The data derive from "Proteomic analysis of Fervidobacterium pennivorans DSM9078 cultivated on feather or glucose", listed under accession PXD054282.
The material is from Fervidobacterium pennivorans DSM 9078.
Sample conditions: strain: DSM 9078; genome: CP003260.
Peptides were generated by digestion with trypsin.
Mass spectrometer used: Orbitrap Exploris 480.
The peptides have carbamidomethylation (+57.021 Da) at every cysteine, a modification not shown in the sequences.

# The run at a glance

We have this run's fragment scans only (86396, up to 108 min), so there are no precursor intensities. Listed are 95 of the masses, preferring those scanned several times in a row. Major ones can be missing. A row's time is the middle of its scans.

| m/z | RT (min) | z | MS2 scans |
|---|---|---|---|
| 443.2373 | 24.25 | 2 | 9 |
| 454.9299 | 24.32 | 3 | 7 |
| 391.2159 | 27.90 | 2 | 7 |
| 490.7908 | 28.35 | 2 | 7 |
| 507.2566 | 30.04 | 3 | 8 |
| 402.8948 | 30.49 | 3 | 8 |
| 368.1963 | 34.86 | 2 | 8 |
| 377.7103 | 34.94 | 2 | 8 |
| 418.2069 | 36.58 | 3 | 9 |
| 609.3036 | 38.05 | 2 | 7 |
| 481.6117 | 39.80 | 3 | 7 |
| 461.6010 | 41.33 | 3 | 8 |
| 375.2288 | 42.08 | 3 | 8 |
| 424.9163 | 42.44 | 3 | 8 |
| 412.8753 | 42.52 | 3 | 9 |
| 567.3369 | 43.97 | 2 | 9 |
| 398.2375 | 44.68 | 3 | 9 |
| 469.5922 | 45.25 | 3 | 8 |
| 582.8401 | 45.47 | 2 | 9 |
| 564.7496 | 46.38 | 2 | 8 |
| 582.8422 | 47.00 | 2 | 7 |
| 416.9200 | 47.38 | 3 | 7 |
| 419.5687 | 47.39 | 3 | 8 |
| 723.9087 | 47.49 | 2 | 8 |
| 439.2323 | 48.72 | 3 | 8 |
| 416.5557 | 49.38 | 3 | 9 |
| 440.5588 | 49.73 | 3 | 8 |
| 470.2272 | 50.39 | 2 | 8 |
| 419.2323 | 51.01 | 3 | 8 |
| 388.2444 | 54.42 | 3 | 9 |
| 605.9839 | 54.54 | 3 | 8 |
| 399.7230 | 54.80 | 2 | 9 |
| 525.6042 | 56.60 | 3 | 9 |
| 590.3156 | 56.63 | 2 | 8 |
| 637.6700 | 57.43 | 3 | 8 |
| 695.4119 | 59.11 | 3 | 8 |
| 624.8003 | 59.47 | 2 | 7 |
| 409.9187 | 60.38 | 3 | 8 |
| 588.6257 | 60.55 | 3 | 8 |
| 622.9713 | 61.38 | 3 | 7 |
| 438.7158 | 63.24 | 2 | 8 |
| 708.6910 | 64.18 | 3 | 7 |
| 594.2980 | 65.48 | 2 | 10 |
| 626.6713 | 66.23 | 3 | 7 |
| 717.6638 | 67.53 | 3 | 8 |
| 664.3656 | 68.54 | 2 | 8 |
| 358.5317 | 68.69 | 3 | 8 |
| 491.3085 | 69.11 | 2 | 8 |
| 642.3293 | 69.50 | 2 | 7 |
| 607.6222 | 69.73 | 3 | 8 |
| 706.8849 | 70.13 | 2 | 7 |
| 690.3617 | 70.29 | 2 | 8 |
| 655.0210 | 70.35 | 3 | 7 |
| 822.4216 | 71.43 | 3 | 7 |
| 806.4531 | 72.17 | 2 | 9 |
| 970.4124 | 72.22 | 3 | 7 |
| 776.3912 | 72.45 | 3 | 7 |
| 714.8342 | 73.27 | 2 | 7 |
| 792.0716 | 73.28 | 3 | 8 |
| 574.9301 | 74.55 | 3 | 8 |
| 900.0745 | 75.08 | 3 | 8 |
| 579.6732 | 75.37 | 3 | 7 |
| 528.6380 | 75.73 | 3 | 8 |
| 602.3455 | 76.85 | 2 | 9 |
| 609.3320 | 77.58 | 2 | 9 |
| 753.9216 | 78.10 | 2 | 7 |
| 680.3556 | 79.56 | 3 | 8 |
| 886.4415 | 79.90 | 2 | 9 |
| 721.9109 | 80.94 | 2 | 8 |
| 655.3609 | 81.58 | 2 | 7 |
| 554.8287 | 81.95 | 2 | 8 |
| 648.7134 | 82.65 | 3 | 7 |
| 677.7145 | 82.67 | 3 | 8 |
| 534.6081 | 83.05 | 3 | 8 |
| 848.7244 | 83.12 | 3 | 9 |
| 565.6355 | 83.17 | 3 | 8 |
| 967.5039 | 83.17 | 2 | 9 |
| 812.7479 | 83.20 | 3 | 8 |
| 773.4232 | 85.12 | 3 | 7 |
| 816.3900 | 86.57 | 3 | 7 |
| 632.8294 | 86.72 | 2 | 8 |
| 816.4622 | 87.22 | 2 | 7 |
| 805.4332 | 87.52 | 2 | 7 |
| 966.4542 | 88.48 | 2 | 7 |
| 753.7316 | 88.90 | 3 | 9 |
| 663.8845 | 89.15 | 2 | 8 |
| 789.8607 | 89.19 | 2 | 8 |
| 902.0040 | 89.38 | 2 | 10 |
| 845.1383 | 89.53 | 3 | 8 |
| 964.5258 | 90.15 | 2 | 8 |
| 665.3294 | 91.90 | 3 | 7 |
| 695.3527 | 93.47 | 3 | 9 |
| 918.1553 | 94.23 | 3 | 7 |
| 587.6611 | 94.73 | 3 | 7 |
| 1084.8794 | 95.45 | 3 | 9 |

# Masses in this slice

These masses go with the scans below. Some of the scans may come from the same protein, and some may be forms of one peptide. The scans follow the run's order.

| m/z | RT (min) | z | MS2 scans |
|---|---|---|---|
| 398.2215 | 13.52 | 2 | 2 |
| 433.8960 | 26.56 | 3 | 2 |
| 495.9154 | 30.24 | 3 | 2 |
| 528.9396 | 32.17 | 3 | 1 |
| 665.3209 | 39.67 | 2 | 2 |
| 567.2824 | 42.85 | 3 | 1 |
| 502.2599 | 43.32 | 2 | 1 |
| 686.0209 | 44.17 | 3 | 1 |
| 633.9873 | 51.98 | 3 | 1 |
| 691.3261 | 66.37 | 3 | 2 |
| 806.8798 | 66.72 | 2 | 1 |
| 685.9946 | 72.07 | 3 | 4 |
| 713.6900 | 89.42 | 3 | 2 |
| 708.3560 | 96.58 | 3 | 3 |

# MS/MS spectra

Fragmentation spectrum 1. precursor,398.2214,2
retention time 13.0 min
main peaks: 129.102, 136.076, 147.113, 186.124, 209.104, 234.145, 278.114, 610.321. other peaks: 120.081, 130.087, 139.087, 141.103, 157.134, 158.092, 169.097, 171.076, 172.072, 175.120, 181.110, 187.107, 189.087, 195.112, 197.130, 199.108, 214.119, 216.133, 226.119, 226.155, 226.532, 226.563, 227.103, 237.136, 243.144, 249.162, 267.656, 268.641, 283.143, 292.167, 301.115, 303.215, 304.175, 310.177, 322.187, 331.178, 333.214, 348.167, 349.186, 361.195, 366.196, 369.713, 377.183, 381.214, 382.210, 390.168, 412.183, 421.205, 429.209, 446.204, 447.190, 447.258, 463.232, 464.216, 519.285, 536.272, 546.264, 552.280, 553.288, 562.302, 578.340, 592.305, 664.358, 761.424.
Assignment: GKYNVSK (prob. 0.99)
Fragment annotation:
y_1-H2O	129.10
y_1-NH3	130.09
immonium Y	136.08
y_1	147.11
b_2-NH3	169.10
b_2	186.12
y_2-H2O	216.13
y_2	234.15
b_3-H2O	331.18
y_3	333.21
b_3	349.19
y_6-NH3^2	361.20
y_6^2	369.71
int(YNV)	377.18
b_4-NH3	446.20
y_4	447.26
b_4	463.23
int(YNVS)	464.22
b_5	562.30
y_5-H2O	592.31
y_5	610.32

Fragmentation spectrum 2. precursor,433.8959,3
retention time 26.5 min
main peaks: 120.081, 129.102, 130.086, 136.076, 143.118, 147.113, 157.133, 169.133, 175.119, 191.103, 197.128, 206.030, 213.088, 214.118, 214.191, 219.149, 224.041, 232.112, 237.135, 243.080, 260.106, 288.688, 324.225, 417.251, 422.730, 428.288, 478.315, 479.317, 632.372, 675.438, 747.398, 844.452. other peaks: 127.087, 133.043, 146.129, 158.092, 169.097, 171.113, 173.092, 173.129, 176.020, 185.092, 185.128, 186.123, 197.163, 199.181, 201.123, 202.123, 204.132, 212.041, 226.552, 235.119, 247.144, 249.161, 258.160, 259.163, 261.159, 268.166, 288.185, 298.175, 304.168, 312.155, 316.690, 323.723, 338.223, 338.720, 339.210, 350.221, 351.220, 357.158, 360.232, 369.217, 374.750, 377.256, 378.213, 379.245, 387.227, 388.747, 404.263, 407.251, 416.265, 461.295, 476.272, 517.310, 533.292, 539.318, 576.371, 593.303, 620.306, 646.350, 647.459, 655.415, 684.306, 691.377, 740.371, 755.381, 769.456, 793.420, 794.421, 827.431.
Assignment: VCPVPDVETKR (prob. 0.99)
Fragment annotation:
immonium C(cam)	133.04
y_1-NH3	158.09
y_1	175.12
a_2	232.11
b_2	260.11
int(VPD)	312.16
y_5^2	316.69
b_3	357.16
y_3	404.26
y_7^2	422.73
y_5	632.37
y_6	747.40
y_7-NH3	827.43
y_7	844.45

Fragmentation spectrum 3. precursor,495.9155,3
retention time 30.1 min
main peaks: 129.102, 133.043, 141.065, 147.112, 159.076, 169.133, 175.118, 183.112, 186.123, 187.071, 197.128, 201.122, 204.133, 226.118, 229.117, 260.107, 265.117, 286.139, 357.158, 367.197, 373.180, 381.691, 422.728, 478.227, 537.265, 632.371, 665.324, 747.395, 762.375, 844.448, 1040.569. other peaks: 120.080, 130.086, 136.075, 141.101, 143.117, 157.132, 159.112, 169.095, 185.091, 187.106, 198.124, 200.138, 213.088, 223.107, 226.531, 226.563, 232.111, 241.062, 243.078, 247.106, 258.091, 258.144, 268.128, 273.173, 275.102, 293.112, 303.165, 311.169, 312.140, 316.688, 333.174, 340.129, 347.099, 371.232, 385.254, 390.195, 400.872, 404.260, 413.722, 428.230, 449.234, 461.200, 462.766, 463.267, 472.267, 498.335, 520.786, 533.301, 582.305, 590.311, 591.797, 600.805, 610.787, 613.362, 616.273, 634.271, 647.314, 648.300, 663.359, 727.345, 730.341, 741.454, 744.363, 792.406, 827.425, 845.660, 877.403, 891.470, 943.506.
Against scan 2, the neutral mass is about 186.06 Da heavier. Recurring here: that scan's y_1, y_3, y_5, y_5^2, y_6, y_7 and y_7^2.
Assignment: GEVCPVPDVETKR (prob. 0.99)
Fragment annotation:
immonium C(cam)	133.04
a_2	159.08
y_1	175.12
b_2	187.07
a_3	258.14
b_3-H2O	268.13
b_3	286.14
y_5^2	316.69
int(VCP)	357.16
y_10^3	400.87
y_3	404.26
y_7-H2O^2	413.72
y_7^2	422.73
y_9^2	520.79
y_4	533.30
y_10-H2O^2	591.80
y_10^2	600.81
y_5	632.37
b_12-H2O^2	647.31
y_6	747.40
y_7-NH3	827.43
y_7	844.45
y_9	1040.57
Probably mixed in: IDPQFGGEK [z=2] - y_1 147.11, b_2 229.12, y_3 333.17, y_4 390.20, y_5 537.27, y_6 665.32, y_7 762.38, y_8 877.40

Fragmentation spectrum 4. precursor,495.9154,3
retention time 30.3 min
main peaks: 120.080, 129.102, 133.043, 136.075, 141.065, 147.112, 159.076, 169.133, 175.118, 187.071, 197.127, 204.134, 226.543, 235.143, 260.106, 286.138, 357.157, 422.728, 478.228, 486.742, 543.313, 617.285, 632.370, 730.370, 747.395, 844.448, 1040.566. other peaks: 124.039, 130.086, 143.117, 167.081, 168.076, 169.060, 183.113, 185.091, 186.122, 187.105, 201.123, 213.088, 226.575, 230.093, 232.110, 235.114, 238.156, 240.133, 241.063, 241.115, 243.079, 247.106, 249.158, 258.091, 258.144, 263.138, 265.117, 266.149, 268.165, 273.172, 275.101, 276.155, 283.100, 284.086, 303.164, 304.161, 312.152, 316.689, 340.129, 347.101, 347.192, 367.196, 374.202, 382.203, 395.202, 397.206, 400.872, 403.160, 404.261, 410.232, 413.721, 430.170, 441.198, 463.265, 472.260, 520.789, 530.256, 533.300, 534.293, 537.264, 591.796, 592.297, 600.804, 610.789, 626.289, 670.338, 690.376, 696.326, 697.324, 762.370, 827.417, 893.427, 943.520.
The same precursor as scan 3 and at about the same time. Shared peaks include that scan's y_5^2, y_6, y_7, y_7^2, y_9, y_9^2, y_10^2 and y_10^3.
Assignment: GEVCPVPDVETKR (prob. 0.99)
Fragment annotation:
immonium C(cam)	133.04
a_2	159.08
b_2-H2O	169.06
int(PV-CO)	169.13
y_1	175.12
int(PD-CO)	185.09
b_2	187.07
int(PV)	197.13
int(PD)	213.09
int(CP-CO)	230.09
int(VC-CO)	232.11
int(CP)	258.09
a_3	258.14
int(VC)	260.11
b_3	286.14
int(VPD)	312.15
y_5^2	316.69
int(VCP)	357.16
y_6^2	374.20
y_10^3	400.87
y_3	404.26
y_7-H2O^2	413.72
y_7^2	422.73
int(PDVE)	441.20
y_8^2	472.26
y_9^2	520.79
y_4	533.30
y_10-H2O^2	591.80
y_10-H2O^2 M+1	592.30
y_10^2	600.80
y_5	632.37
int(PDVETK)	670.34
y_6-NH3	730.37
y_6	747.40
y_7-NH3	827.42
y_7	844.45
y_8	943.52
y_9	1040.57

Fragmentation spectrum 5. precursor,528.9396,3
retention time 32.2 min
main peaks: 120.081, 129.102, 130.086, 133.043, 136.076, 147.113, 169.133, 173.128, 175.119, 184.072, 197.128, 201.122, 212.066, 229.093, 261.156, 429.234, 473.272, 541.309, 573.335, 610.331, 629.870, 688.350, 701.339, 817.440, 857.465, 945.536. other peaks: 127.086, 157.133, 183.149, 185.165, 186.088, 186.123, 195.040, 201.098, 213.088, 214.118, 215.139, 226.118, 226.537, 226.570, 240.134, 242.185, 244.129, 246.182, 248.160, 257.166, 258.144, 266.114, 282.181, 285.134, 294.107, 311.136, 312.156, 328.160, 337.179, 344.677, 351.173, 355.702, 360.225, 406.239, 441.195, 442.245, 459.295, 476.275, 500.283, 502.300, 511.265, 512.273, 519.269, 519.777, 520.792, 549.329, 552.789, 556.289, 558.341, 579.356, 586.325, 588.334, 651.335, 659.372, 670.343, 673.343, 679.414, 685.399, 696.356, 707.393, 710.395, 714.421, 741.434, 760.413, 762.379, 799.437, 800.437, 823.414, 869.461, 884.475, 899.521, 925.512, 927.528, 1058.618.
Assignment: VRGEVCPVPDVETK (prob. 0.99)
Fragment annotation:
b_2-NH3^2	120.08
y_1-H2O	129.10
y_1-NH3	130.09
immonium C(cam)	133.04
y_1	147.11
y_2	248.16
y_6^2	344.68
b_6^2	351.17
y_4	476.28
b_5	541.31
y_6-H2O	670.34
a_6	673.34
y_6	688.35
b_6	701.34
y_8	884.48

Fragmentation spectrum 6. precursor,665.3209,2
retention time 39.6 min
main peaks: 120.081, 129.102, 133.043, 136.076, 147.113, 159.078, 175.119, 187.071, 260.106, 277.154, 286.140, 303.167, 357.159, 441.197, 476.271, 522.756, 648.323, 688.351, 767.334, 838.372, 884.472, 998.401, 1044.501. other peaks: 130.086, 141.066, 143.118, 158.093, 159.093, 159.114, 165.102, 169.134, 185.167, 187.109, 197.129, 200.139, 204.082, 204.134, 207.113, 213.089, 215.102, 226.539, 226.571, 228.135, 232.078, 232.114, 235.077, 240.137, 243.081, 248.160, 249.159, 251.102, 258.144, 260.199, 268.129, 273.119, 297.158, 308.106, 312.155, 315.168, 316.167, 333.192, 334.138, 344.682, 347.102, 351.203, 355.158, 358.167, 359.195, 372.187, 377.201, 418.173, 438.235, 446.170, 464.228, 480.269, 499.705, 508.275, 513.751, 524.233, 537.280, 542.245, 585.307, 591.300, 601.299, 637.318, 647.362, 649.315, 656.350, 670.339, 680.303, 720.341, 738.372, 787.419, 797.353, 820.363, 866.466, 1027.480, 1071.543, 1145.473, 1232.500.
Relative to scan 4, the neutral mass is about 156.10 Da lighter. Recurring here: that scan's b_2 and b_3. Moved by the same mass: scan 4's y_3 to 248.16 (y_2 here), y_4 to 377.20 (y_3 here), y_5 to 476.27 (y_4 here), y_6 to 591.30 (y_5 here), y_7 to 688.35 (y_6 here).
Assignment: GEVCPVPDVETK (prob. 0.99)
Fragment annotation:
y_1-H2O	129.10
y_1-NH3	130.09
immonium C(cam)	133.04
y_1	147.11
a_2	159.08
int(PV-CO)	169.13
b_2	187.07
int(PV)	197.13
int(PD)	213.09
int(DV)	215.10
y_2	248.16
a_3	258.14
int(VC)	260.11
b_3-H2O	268.13
b_3	286.14
int(VPD)	312.16
y_6^2	344.68
int(VCP)	357.16
y_3-H2O	359.20
y_3	377.20
a_4	418.17
int(PDVE)	441.20
b_4	446.17
y_4	476.27
int(PVPDV)	508.28
y_9-H2O^2	513.75
y_9^2	522.76
int(PDVET)	542.25
y_5	591.30
int(PVPDVE)	637.32
y_6-H2O	670.34
y_6	688.35
y_7	787.42
y_8-H2O	866.47
y_8	884.47
y_9-NH3	1027.48
y_9	1044.50
Probably mixed in: VSFCASSESAMR [z=2] - y_1 175.12, b_2 187.11, y_4 464.23, y_6 680.30, y_7 767.33, y_8 838.37, y_9 998.40, y_10 1145.47, y_11 1232.50

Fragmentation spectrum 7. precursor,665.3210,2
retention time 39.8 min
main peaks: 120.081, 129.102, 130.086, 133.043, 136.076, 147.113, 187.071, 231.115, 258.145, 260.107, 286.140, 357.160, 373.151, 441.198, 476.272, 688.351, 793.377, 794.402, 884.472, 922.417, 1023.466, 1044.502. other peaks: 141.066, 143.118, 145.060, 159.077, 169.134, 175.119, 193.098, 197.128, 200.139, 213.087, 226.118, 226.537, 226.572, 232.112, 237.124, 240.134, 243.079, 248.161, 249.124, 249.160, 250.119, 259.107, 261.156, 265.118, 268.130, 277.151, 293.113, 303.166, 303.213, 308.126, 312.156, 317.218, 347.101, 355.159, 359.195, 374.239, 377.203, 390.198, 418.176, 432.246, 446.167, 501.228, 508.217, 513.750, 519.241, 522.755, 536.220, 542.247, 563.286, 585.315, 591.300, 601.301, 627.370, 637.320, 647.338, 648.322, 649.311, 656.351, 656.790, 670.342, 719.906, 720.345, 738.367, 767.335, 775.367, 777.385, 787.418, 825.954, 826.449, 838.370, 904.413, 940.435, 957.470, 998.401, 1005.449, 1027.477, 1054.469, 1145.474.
The same precursor as scan 6 and at about the same time. The peaks in common include that scan's y_3, y_4, y_5, y_6, y_7, y_8, y_9 and y_9^2.
Assignment: GEVCPVPDVETK (prob. 0.99)
Fragment annotation:
y_1-H2O	129.10
y_1-NH3	130.09
immonium C(cam)	133.04
y_1	147.11
a_2	159.08
b_2	187.07
y_2	248.16
a_3	258.15
b_3-H2O	268.13
b_3	286.14
int(VPD)	312.16
int(VCP)	357.16
y_3-H2O	359.20
y_3	377.20
a_4	418.18
int(PDVE)	441.20
b_4	446.17
y_4	476.27
y_9-H2O^2	513.75
y_9^2	522.76
int(PDVET)	542.25
y_10-H2O^2	563.29
y_5	591.30
int(PVPDVE)	637.32
y_6-H2O	670.34
y_6	688.35
y_7	787.42
y_8	884.47
y_9-NH3	1027.48
y_9	1044.50
Probably mixed in: VSFCASSESAMR [z=2] - y_1 175.12, y_7 767.34, y_8 838.37, y_9 998.40, y_10 1145.47

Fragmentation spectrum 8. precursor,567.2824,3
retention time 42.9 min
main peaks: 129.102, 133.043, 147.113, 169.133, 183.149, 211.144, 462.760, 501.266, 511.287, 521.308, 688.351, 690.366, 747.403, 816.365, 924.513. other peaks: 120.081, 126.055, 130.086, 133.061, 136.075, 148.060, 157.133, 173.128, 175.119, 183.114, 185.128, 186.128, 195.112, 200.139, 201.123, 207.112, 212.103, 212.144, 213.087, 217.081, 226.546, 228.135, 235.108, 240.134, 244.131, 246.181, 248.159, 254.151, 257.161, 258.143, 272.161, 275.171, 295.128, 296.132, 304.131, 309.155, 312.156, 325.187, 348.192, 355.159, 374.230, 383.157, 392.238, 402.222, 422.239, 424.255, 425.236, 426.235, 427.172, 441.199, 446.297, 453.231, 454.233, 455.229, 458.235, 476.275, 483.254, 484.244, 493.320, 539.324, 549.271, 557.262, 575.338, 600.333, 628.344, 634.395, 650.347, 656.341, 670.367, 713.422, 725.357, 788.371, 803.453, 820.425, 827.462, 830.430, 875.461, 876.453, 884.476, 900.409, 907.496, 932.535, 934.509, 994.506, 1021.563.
Compared with scan 5, the neutral mass is about 115.03 Da heavier. The peaks in common include that scan's y_1, y_2, y_4, y_6 and y_8. Shifted by that mass: that scan's b_5 to 656.34 (b_6 here), b_6 to 816.37 (b_7 here).
Assignment: DVRGEVCPVPDVETK (prob. 0.90)
Fragment annotation:
y_1-H2O	129.10
y_1-NH3	130.09
immonium C(cam)	133.04
y_1	147.11
y_2	248.16
y_4	476.28
b_5	557.26
a_6	628.34
b_6	656.34
y_6	688.35
a_7	788.37
b_7	816.37
y_8	884.48

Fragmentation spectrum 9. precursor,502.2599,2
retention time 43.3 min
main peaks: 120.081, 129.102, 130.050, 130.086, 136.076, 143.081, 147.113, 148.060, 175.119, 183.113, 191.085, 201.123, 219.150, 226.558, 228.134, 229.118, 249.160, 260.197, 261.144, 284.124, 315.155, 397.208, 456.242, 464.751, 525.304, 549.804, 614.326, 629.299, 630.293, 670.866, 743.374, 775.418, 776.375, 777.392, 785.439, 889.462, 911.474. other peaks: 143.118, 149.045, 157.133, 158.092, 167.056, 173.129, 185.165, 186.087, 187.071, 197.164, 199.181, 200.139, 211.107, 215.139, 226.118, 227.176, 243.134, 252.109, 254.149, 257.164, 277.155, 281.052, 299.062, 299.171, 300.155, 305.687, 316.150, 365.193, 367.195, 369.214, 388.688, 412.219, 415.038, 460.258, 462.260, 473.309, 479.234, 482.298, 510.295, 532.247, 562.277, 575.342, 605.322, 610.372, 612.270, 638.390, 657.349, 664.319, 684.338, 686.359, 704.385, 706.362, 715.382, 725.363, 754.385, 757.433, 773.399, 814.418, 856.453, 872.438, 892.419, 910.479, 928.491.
Assignment: SMKPGEILE (prob. 0.98)
Fragment annotation:
y_1-H2O	130.05
y_1	148.06
a_2	191.09
y_2-H2O	243.13
y_2	261.14
b_6	630.29
y_6	657.35
a_7	715.38
b_7-H2O	725.36
b_7	743.37
y_7	785.44
b_8	856.45

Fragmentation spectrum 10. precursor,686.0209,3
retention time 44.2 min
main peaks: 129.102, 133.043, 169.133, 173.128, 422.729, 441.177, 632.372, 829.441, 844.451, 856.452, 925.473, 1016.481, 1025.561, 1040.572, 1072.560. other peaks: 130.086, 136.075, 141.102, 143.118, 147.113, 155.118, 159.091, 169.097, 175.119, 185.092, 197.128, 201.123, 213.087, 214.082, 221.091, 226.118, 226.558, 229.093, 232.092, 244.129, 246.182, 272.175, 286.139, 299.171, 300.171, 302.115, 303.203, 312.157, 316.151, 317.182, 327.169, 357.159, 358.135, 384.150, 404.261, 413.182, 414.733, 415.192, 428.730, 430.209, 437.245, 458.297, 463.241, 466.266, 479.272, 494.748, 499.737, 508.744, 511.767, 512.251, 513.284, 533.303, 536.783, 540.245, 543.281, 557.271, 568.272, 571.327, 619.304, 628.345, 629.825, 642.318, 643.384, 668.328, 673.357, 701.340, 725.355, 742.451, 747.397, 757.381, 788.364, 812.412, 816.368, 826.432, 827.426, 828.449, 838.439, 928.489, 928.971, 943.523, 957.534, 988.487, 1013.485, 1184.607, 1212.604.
Against scan 3, this peptide measures about 570.32 Da heavier. Recurring here: scan 3's y_1, y_3, y_4, y_5, y_6, y_7, y_7^2 and y_9. Moved by the same mass: scan 3's b_2 to 757.38 (b_7 here), b_3 to 856.45 (b_8 here).
Assignment: SLDVRGEVCPVPDVETKR (prob. 0.99)
Fragment annotation:
immonium C(cam)	133.04
int(PV-CO)	169.13
a_2	173.13
y_1	175.12
int(PD-CO)	185.09
int(PV)	197.13
b_2	201.12
int(PD)	213.09
int(GEV)	286.14
int(VPD)	312.16
b_3	316.15
int(VCP)	357.16
y_3	404.26
y_7^2	422.73
b_8^2	428.73
b_9-H2O^2	499.74
b_9^2	508.74
y_4	533.30
b_10^2	557.27
b_6	628.35
y_5	632.37
y_6	747.40
b_7	757.38
y_14-H2O^2	812.41
y_7-NH3	827.43
b_8-H2O	838.44
y_7	844.45
b_8	856.45
y_8	943.52
a_9	988.49
b_9	1016.48
y_9	1040.57
a_11	1184.61
b_11	1212.60

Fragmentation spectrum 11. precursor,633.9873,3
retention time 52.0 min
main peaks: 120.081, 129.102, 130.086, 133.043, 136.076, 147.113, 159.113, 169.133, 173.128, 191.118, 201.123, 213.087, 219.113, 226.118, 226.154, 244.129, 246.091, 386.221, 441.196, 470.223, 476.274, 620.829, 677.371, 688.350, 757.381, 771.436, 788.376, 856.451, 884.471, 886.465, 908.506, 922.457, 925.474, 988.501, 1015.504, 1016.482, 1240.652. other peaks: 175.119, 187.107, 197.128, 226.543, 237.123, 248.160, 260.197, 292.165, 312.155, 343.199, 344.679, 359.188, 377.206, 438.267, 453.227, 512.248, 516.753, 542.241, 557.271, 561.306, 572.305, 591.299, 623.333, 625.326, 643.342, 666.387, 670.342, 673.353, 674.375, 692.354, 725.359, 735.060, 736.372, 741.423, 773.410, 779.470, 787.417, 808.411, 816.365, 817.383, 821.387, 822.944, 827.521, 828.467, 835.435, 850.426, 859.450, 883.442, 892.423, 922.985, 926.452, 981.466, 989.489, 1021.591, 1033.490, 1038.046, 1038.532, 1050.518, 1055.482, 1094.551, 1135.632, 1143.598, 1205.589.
Against scan 10, the neutral mass is about 156.10 Da lighter. The peaks in common include that scan's b_2, b_7, b_8, b_9 and b_10^2. Shifted by that mass: scan 10's y_3 to 248.16 (y_2 here), y_4 to 377.21 (y_3 here), y_5 to 476.27 (y_4 here), y_6 to 591.30 (y_5 here), y_7 to 688.35 (y_6 here).
Assignment: SLDVRGEVCPVPDVETK (prob. 0.99)
Fragment annotation:
y_1-H2O	129.10
y_1-NH3	130.09
immonium C(cam)	133.04
y_1	147.11
a_2	173.13
b_2	201.12
y_2	248.16
int(VPD)	312.16
y_6^2	344.68
y_3	377.21
int(PDVE)	441.20
y_4	476.27
int(PDVET)	542.24
b_10^2	557.27
y_5	591.30
y_6-H2O	670.34
y_6	688.35
b_7	757.38
y_7	787.42
y_15^2	850.43
b_8	856.45
y_8	884.47
b_9	1016.48
Probably mixed in: AFQNGQAVFMR [z=2] - y_1 175.12, b_2 219.11, y_3 453.23, y_5 623.33, y_7 808.41, y_8 922.46, y_9 1050.52

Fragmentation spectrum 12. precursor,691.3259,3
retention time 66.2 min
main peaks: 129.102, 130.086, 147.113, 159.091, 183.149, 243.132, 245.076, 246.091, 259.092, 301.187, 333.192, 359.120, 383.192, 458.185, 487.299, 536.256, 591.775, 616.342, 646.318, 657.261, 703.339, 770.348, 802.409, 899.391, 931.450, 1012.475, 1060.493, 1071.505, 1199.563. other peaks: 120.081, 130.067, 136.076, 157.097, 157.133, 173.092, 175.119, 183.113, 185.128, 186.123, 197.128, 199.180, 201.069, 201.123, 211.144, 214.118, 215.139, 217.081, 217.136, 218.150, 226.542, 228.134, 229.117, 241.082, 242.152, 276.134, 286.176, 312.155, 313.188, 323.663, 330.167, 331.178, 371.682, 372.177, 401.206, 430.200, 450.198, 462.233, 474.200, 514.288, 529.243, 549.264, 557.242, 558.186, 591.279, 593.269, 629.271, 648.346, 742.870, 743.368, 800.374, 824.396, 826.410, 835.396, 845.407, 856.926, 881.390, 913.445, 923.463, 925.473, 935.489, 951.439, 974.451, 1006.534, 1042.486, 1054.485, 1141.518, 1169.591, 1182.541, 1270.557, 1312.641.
Assignment: SM[Oxidation]GHEVLEIEEVGPSEWK (prob. 0.99)
Fragment annotation:
y_1-H2O	129.10
y_1-NH3	130.09
y_1	147.11
immonium W	159.09
y_5^2	323.66
y_2	333.19
int(EIE)	372.18
int(EVGP)	383.19
b_8^2	450.20
y_3	462.23
y_4	549.26
b_6-CH4SO	593.27
a_6	629.27
y_5	646.32
b_6	657.26
y_6	703.34
b_7	770.35
y_7	802.41
b_8-CH4SO	835.40
b_8	899.39
y_8-H2O	913.45
y_8	931.45
b_9	1012.48
y_9-H2O	1042.49
y_9	1060.49
b_10	1141.52
b_11	1270.56

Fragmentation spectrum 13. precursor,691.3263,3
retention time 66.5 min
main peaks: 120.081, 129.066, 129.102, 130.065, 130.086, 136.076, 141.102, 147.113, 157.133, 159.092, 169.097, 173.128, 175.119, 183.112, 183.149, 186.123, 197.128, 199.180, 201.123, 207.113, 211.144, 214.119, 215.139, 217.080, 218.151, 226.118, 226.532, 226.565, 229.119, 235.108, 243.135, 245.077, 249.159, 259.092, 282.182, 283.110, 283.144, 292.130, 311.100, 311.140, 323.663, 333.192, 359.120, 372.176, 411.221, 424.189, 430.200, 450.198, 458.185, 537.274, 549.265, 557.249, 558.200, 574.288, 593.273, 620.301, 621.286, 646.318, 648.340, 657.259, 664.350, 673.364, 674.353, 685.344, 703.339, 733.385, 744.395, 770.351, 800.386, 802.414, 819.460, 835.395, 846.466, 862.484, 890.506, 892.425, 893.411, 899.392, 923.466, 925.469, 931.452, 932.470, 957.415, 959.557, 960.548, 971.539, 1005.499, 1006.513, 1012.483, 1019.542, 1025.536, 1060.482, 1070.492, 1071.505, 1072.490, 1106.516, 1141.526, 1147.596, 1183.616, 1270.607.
The same precursor as scan 12 and at about the same time. Recurring here: that scan's y_2, y_4, y_5, y_5^2, y_6, y_7, y_8 and y_9.
Assignment: SM[Oxidation]GHEVLEIEEVGPSEWK (prob. 0.99)
Fragment annotation:
y_1-H2O	129.10
y_1-NH3	130.09
y_1	147.11
immonium W	159.09
y_5^2	323.66
y_2	333.19
int(EIE)	372.18
b_8^2	450.20
y_4	549.27
b_5	558.20
y_5	646.32
b_6	657.26
y_6	703.34
b_7	770.35
y_7	802.41
b_8-CH4SO	835.40
b_8	899.39
y_8	931.45
b_9	1012.48
y_9	1060.48
b_10	1141.53

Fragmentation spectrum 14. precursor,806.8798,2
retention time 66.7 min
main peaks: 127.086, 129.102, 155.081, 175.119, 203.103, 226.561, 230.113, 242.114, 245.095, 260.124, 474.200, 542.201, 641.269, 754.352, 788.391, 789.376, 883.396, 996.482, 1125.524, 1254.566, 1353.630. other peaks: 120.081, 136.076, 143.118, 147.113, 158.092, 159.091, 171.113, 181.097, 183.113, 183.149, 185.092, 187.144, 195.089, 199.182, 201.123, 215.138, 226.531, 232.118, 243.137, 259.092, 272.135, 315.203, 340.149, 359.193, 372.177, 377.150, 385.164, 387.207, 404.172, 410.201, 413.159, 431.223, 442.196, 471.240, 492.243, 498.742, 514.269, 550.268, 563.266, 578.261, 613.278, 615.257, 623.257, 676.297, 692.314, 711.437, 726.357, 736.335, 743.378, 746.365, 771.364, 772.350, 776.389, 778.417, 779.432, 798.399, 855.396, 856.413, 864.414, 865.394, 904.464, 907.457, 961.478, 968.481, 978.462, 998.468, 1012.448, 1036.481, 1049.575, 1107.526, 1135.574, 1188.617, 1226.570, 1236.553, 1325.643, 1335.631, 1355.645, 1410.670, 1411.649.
Assignment: SMGHEVLEIEEVGPS (prob. 0.99)
Fragment annotation:
int(GP-CO)	127.09
int(GP)	155.08
y_2-H2O	185.09
int(GH)	195.09
y_2	203.10
y_3-H2O	242.11
int(EE)	259.09
y_3	260.12
y_4	359.19
int(EIE)	372.18
a_4	385.16
b_4	413.16
b_9^2	498.74
b_5	542.20
b_10^2	563.27
a_6	613.28
b_6-H2O	623.26
b_6	641.27
a_7	726.36
b_7	754.35
a_8	855.40
b_8-H2O	865.39
b_8	883.40
a_9	968.48
b_9-H2O	978.46
b_9	996.48
b_10	1125.52
a_11	1226.57
b_11-H2O	1236.55
b_11	1254.57
a_12	1325.64
b_12-H2O	1335.63
b_12	1353.63

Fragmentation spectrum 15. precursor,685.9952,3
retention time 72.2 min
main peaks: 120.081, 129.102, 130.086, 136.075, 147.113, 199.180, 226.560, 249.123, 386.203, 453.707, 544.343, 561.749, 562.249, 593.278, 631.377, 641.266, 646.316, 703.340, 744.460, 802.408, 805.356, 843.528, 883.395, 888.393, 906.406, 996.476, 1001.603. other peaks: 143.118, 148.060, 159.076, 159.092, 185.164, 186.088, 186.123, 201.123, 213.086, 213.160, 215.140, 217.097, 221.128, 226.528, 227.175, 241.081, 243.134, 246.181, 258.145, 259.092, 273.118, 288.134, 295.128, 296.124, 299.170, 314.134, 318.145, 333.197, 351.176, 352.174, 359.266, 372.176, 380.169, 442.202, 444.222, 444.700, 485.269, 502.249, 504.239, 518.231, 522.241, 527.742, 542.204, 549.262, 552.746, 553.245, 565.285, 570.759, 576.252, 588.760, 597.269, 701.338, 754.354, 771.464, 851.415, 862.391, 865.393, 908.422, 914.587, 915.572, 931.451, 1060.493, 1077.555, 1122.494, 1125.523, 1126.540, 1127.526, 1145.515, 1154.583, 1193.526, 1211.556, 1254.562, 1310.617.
Compared with scan 12, this peptide measures about 15.99 Da lighter. The peaks in common include scan 12's y_1, y_4, y_5, y_6, y_7, y_8 and y_9. Shifted by that mass, divided by the ion's charge: that scan's b_6 to 641.27, b_7 to 754.35, b_8 to 883.40, b_8^2 to 442.20, b_9 to 996.48.
Assignment: SMGHEVLEIEEVGPSEWK (prob. 0.99)
Fragment annotation:
y_1-H2O	129.10
y_1-NH3	130.09
y_1	147.11
immonium W	159.09
int(PSE-H2O)	296.12
int(PSE)	314.13
y_6^2	352.17
int(EIE)	372.18
b_8^2	442.20
y_3-H2O	444.22
y_9-NH3^2	522.24
b_5	542.20
y_4	549.26
b_6	641.27
y_5	646.32
y_6	703.34
b_7	754.35
y_7	802.41
b_16^2	862.39
b_8-H2O	865.39
b_8	883.40
y_8	931.45
b_9	996.48
y_9	1060.49
b_10	1125.52
b_11	1254.56
Probably mixed in: NVHGNAPDTFSAVLSGQLVK [z=3] - y_2 246.18, b_3 351.18, y_3 359.27, y_5 544.34, b_6 593.28, y_6 631.38, y_7 744.46, b_8 805.36, y_8 843.53, b_9 906.41, y_10 1001.60, b_13 1310.62

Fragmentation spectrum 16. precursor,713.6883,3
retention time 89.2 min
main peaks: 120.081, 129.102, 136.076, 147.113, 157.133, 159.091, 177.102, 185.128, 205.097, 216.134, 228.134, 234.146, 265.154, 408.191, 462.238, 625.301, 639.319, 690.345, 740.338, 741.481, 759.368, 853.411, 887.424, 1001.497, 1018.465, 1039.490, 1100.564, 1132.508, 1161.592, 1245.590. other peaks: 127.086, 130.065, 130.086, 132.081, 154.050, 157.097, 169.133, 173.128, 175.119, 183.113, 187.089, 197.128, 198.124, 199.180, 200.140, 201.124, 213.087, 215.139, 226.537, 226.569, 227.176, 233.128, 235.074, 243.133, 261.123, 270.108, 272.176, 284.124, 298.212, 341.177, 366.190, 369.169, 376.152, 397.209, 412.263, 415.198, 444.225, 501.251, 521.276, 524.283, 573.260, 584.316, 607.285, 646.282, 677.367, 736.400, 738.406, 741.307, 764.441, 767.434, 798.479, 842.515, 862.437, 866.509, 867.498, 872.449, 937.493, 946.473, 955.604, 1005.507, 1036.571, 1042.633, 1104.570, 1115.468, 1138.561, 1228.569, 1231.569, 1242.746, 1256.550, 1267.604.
Assignment: SM[Oxidation]KPGEILEVWIDYPMSK (prob. 0.99)
Fragment annotation:
y_1-H2O	129.10
y_1-NH3	130.09
immonium Y	136.08
y_1	147.11
immonium W	159.09
y_2-H2O	216.13
y_2	234.15
b_2	235.07
int(PGE)	284.12
int(DYP)	376.15
int(PGEI)	397.21
int(EVW)	415.20
y_4-H2O	444.23
y_4	462.24
b_9^2	501.25
y_5-H2O	607.29
y_5	625.30
b_6	646.28
b_7	759.37
y_7	853.41
b_8	872.45
b_9-CH4SO	937.49
b_9	1001.50
b_10-CH4SO	1036.57
y_8	1039.49
b_10	1100.56
y_9	1138.56
y_10	1267.60

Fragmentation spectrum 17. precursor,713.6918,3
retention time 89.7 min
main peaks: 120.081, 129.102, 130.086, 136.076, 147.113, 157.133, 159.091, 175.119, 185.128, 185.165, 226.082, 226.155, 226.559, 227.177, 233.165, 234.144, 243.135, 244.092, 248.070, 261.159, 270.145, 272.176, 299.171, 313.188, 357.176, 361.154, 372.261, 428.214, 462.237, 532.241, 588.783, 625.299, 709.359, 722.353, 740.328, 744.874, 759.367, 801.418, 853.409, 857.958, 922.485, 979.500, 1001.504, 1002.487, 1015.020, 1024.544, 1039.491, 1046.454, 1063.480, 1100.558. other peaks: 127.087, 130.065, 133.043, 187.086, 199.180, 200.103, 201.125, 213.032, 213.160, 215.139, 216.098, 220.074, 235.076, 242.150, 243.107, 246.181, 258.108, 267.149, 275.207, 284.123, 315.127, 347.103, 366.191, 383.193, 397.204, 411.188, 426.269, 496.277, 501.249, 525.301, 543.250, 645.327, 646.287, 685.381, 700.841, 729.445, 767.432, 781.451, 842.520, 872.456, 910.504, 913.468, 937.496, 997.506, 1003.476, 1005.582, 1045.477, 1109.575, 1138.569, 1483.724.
The same precursor as scan 16 and at about the same time. Shared peaks include scan 16's b_10, y_1, y_2, y_4, y_5, y_7, y_8 and y_9.
Assignment: SM[Oxidation]KPGEILEVWIDYPMSK (prob. 0.90)
Fragment annotation:
y_1-H2O	129.10
y_1-NH3	130.09
immonium Y	136.08
y_1	147.11
immonium W	159.09
y_2	234.14
b_2	235.08
int(PGE)	284.12
b_3-CH4SO	299.17
b_8-NH3^2	428.21
y_4	462.24
b_9^2	501.25
y_5	625.30
b_6	646.29
y_6	740.33
b_7	759.37
y_7	853.41
b_8	872.46
b_9-CH4SO	937.50
b_9	1001.50
y_8	1039.49
b_10	1100.56
y_9	1138.57

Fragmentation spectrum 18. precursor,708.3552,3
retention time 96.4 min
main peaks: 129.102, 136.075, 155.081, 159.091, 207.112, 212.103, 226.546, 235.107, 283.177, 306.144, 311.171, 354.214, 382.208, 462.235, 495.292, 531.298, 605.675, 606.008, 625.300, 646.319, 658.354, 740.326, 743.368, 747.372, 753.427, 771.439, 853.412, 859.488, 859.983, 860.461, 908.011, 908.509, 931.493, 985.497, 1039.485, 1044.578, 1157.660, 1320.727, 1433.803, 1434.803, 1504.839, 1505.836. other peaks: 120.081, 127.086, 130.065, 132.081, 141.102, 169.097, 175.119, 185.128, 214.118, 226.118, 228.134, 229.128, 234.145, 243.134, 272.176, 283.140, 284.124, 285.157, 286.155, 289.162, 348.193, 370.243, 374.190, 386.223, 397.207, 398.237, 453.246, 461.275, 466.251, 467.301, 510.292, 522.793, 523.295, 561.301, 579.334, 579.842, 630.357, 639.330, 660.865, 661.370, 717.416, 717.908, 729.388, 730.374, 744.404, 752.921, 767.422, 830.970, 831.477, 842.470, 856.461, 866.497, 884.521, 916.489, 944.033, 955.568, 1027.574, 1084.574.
Compared with scan 16, the neutral mass is about 16.00 Da lighter. The peaks in common include scan 16's y_2, y_4, y_5, y_7 and y_8. Moved by the same mass: scan 16's b_7 to 743.37, b_8 to 856.46, b_9 to 985.50, b_10 to 1084.57.
Assignment: SMKPGEILEVWIDYPMSK (prob. 0.99)
Fragment annotation:
y_1-H2O	129.10
immonium Y	136.08
immonium W	159.09
y_2	234.15
y_4	462.24
y_5	625.30
y_6	740.33
b_7	743.37
y_7	853.41
b_8	856.46
b_9	985.50
y_8	1039.49
b_10	1084.57

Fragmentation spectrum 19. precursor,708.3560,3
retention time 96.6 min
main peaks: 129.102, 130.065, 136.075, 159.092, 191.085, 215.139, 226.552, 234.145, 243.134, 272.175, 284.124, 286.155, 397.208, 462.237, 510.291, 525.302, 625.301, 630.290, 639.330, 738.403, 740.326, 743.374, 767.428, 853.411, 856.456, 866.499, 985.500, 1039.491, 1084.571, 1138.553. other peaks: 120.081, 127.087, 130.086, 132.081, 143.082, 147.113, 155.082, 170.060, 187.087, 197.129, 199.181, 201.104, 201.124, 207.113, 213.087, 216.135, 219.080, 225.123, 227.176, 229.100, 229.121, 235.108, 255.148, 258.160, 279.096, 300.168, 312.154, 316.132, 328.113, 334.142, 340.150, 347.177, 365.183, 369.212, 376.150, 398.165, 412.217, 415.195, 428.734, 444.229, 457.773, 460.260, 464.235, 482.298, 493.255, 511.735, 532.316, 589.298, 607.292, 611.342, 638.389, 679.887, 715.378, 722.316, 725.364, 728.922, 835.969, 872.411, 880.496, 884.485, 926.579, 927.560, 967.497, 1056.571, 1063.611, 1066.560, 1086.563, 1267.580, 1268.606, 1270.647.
Same precursor as scan 18 and at about the same time. Shared peaks include that scan's b_9, b_10, y_2, y_4, y_5, y_6, y_7 and y_8.
Assignment: SMKPGEILEVWIDYPMSK (prob. 0.99)
Fragment annotation:
int(PG-CO)	127.09
y_1-H2O	129.10
y_1-NH3	130.09
immonium Y	136.08
y_1	147.11
int(PG)	155.08
immonium W	159.09
a_2	191.09
int(IL-CO)	199.18
int(PM-CO)	201.10
int(EI-CO)	215.14
y_2-H2O	216.14
b_2	219.08
int(EI-H2O)	225.12
int(IL)	227.18
int(PM)	229.10
y_2	234.15
int(EI)	243.13
int(VW-CO)	258.16
int(WI-CO)	272.18
int(DY)	279.10
int(PGE)	284.12
int(VW)	286.16
int(WI)	300.17
int(PMS)	316.13
b_3	347.18
y_3	365.18
int(DYP)	376.15
int(PGEI)	397.21
int(KPGE)	412.22
int(EVW)	415.20
b_8^2	428.73
b_4	444.23
y_4	462.24
b_9^2	493.26
int(PGEIL)	510.29
y_8-NH3^2	511.74
y_5-H2O	607.29
y_5	625.30
b_6	630.29
int(PGEILE)	639.33
a_7	715.38
y_6-H2O	722.32
b_7-H2O	725.36
y_6	740.33
b_7	743.37
y_7	853.41
b_8	856.46
b_9-H2O	967.50
b_9	985.50
y_8	1039.49
a_10	1056.57
b_10-H2O	1066.56
b_10	1084.57
y_9	1138.55
b_11	1270.65

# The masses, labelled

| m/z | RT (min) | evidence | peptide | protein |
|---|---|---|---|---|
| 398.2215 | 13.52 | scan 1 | GKYNVSK | Redox protein, regulator of disulfide bond formation (H9UBQ4) |
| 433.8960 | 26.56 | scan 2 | VCPVPDVETKR | Redox protein, regulator of disulfide bond formation (H9UBQ4) |
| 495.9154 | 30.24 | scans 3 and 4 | GEVCPVPDVETKR | Redox protein, regulator of disulfide bond formation (H9UBQ4) |
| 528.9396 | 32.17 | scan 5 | VRGEVCPVPDVETK | Redox protein, regulator of disulfide bond formation (H9UBQ4) |
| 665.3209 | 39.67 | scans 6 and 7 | GEVCPVPDVETK | Redox protein, regulator of disulfide bond formation (H9UBQ4) |
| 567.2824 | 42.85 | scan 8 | DVRGEVCPVPDVETK | Redox protein, regulator of disulfide bond formation (H9UBQ4) |
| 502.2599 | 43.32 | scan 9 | SMKPGEILE | Redox protein, regulator of disulfide bond formation (H9UBQ4) |
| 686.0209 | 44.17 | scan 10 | SLDVRGEVCPVPDVETKR | Redox protein, regulator of disulfide bond formation (H9UBQ4) |
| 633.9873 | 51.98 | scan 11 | SLDVRGEVCPVPDVETK | Redox protein, regulator of disulfide bond formation (H9UBQ4) |
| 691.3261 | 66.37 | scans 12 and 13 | SM[Oxidation]GHEVLEIEEVGPSEWK | Redox protein, regulator of disulfide bond formation (H9UBQ4) |
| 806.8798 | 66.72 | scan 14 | SMGHEVLEIEEVGPS | Redox protein, regulator of disulfide bond formation (H9UBQ4) |
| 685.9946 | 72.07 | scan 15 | SMGHEVLEIEEVGPSEWK | Redox protein, regulator of disulfide bond formation (H9UBQ4) |
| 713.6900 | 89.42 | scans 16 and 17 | SM[Oxidation]KPGEILEVWIDYPMSK | Redox protein, regulator of disulfide bond formation (H9UBQ4) |
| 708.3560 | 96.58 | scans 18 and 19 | SMKPGEILEVWIDYPMSK | Redox protein, regulator of disulfide bond formation (H9UBQ4) |

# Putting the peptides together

- Scans 1, 2, 3, 4, 5, 6, 7, 8, 9, 10, 11, 12, 13, 14, 15, 16, 17, 18 and 19: 12 peptides of Redox protein, regulator of disulfide bond formation (Ferpe_0831, H9UBQ4). These scans cover residues 2-26, 30-47 and 56-73 of its 80 residues.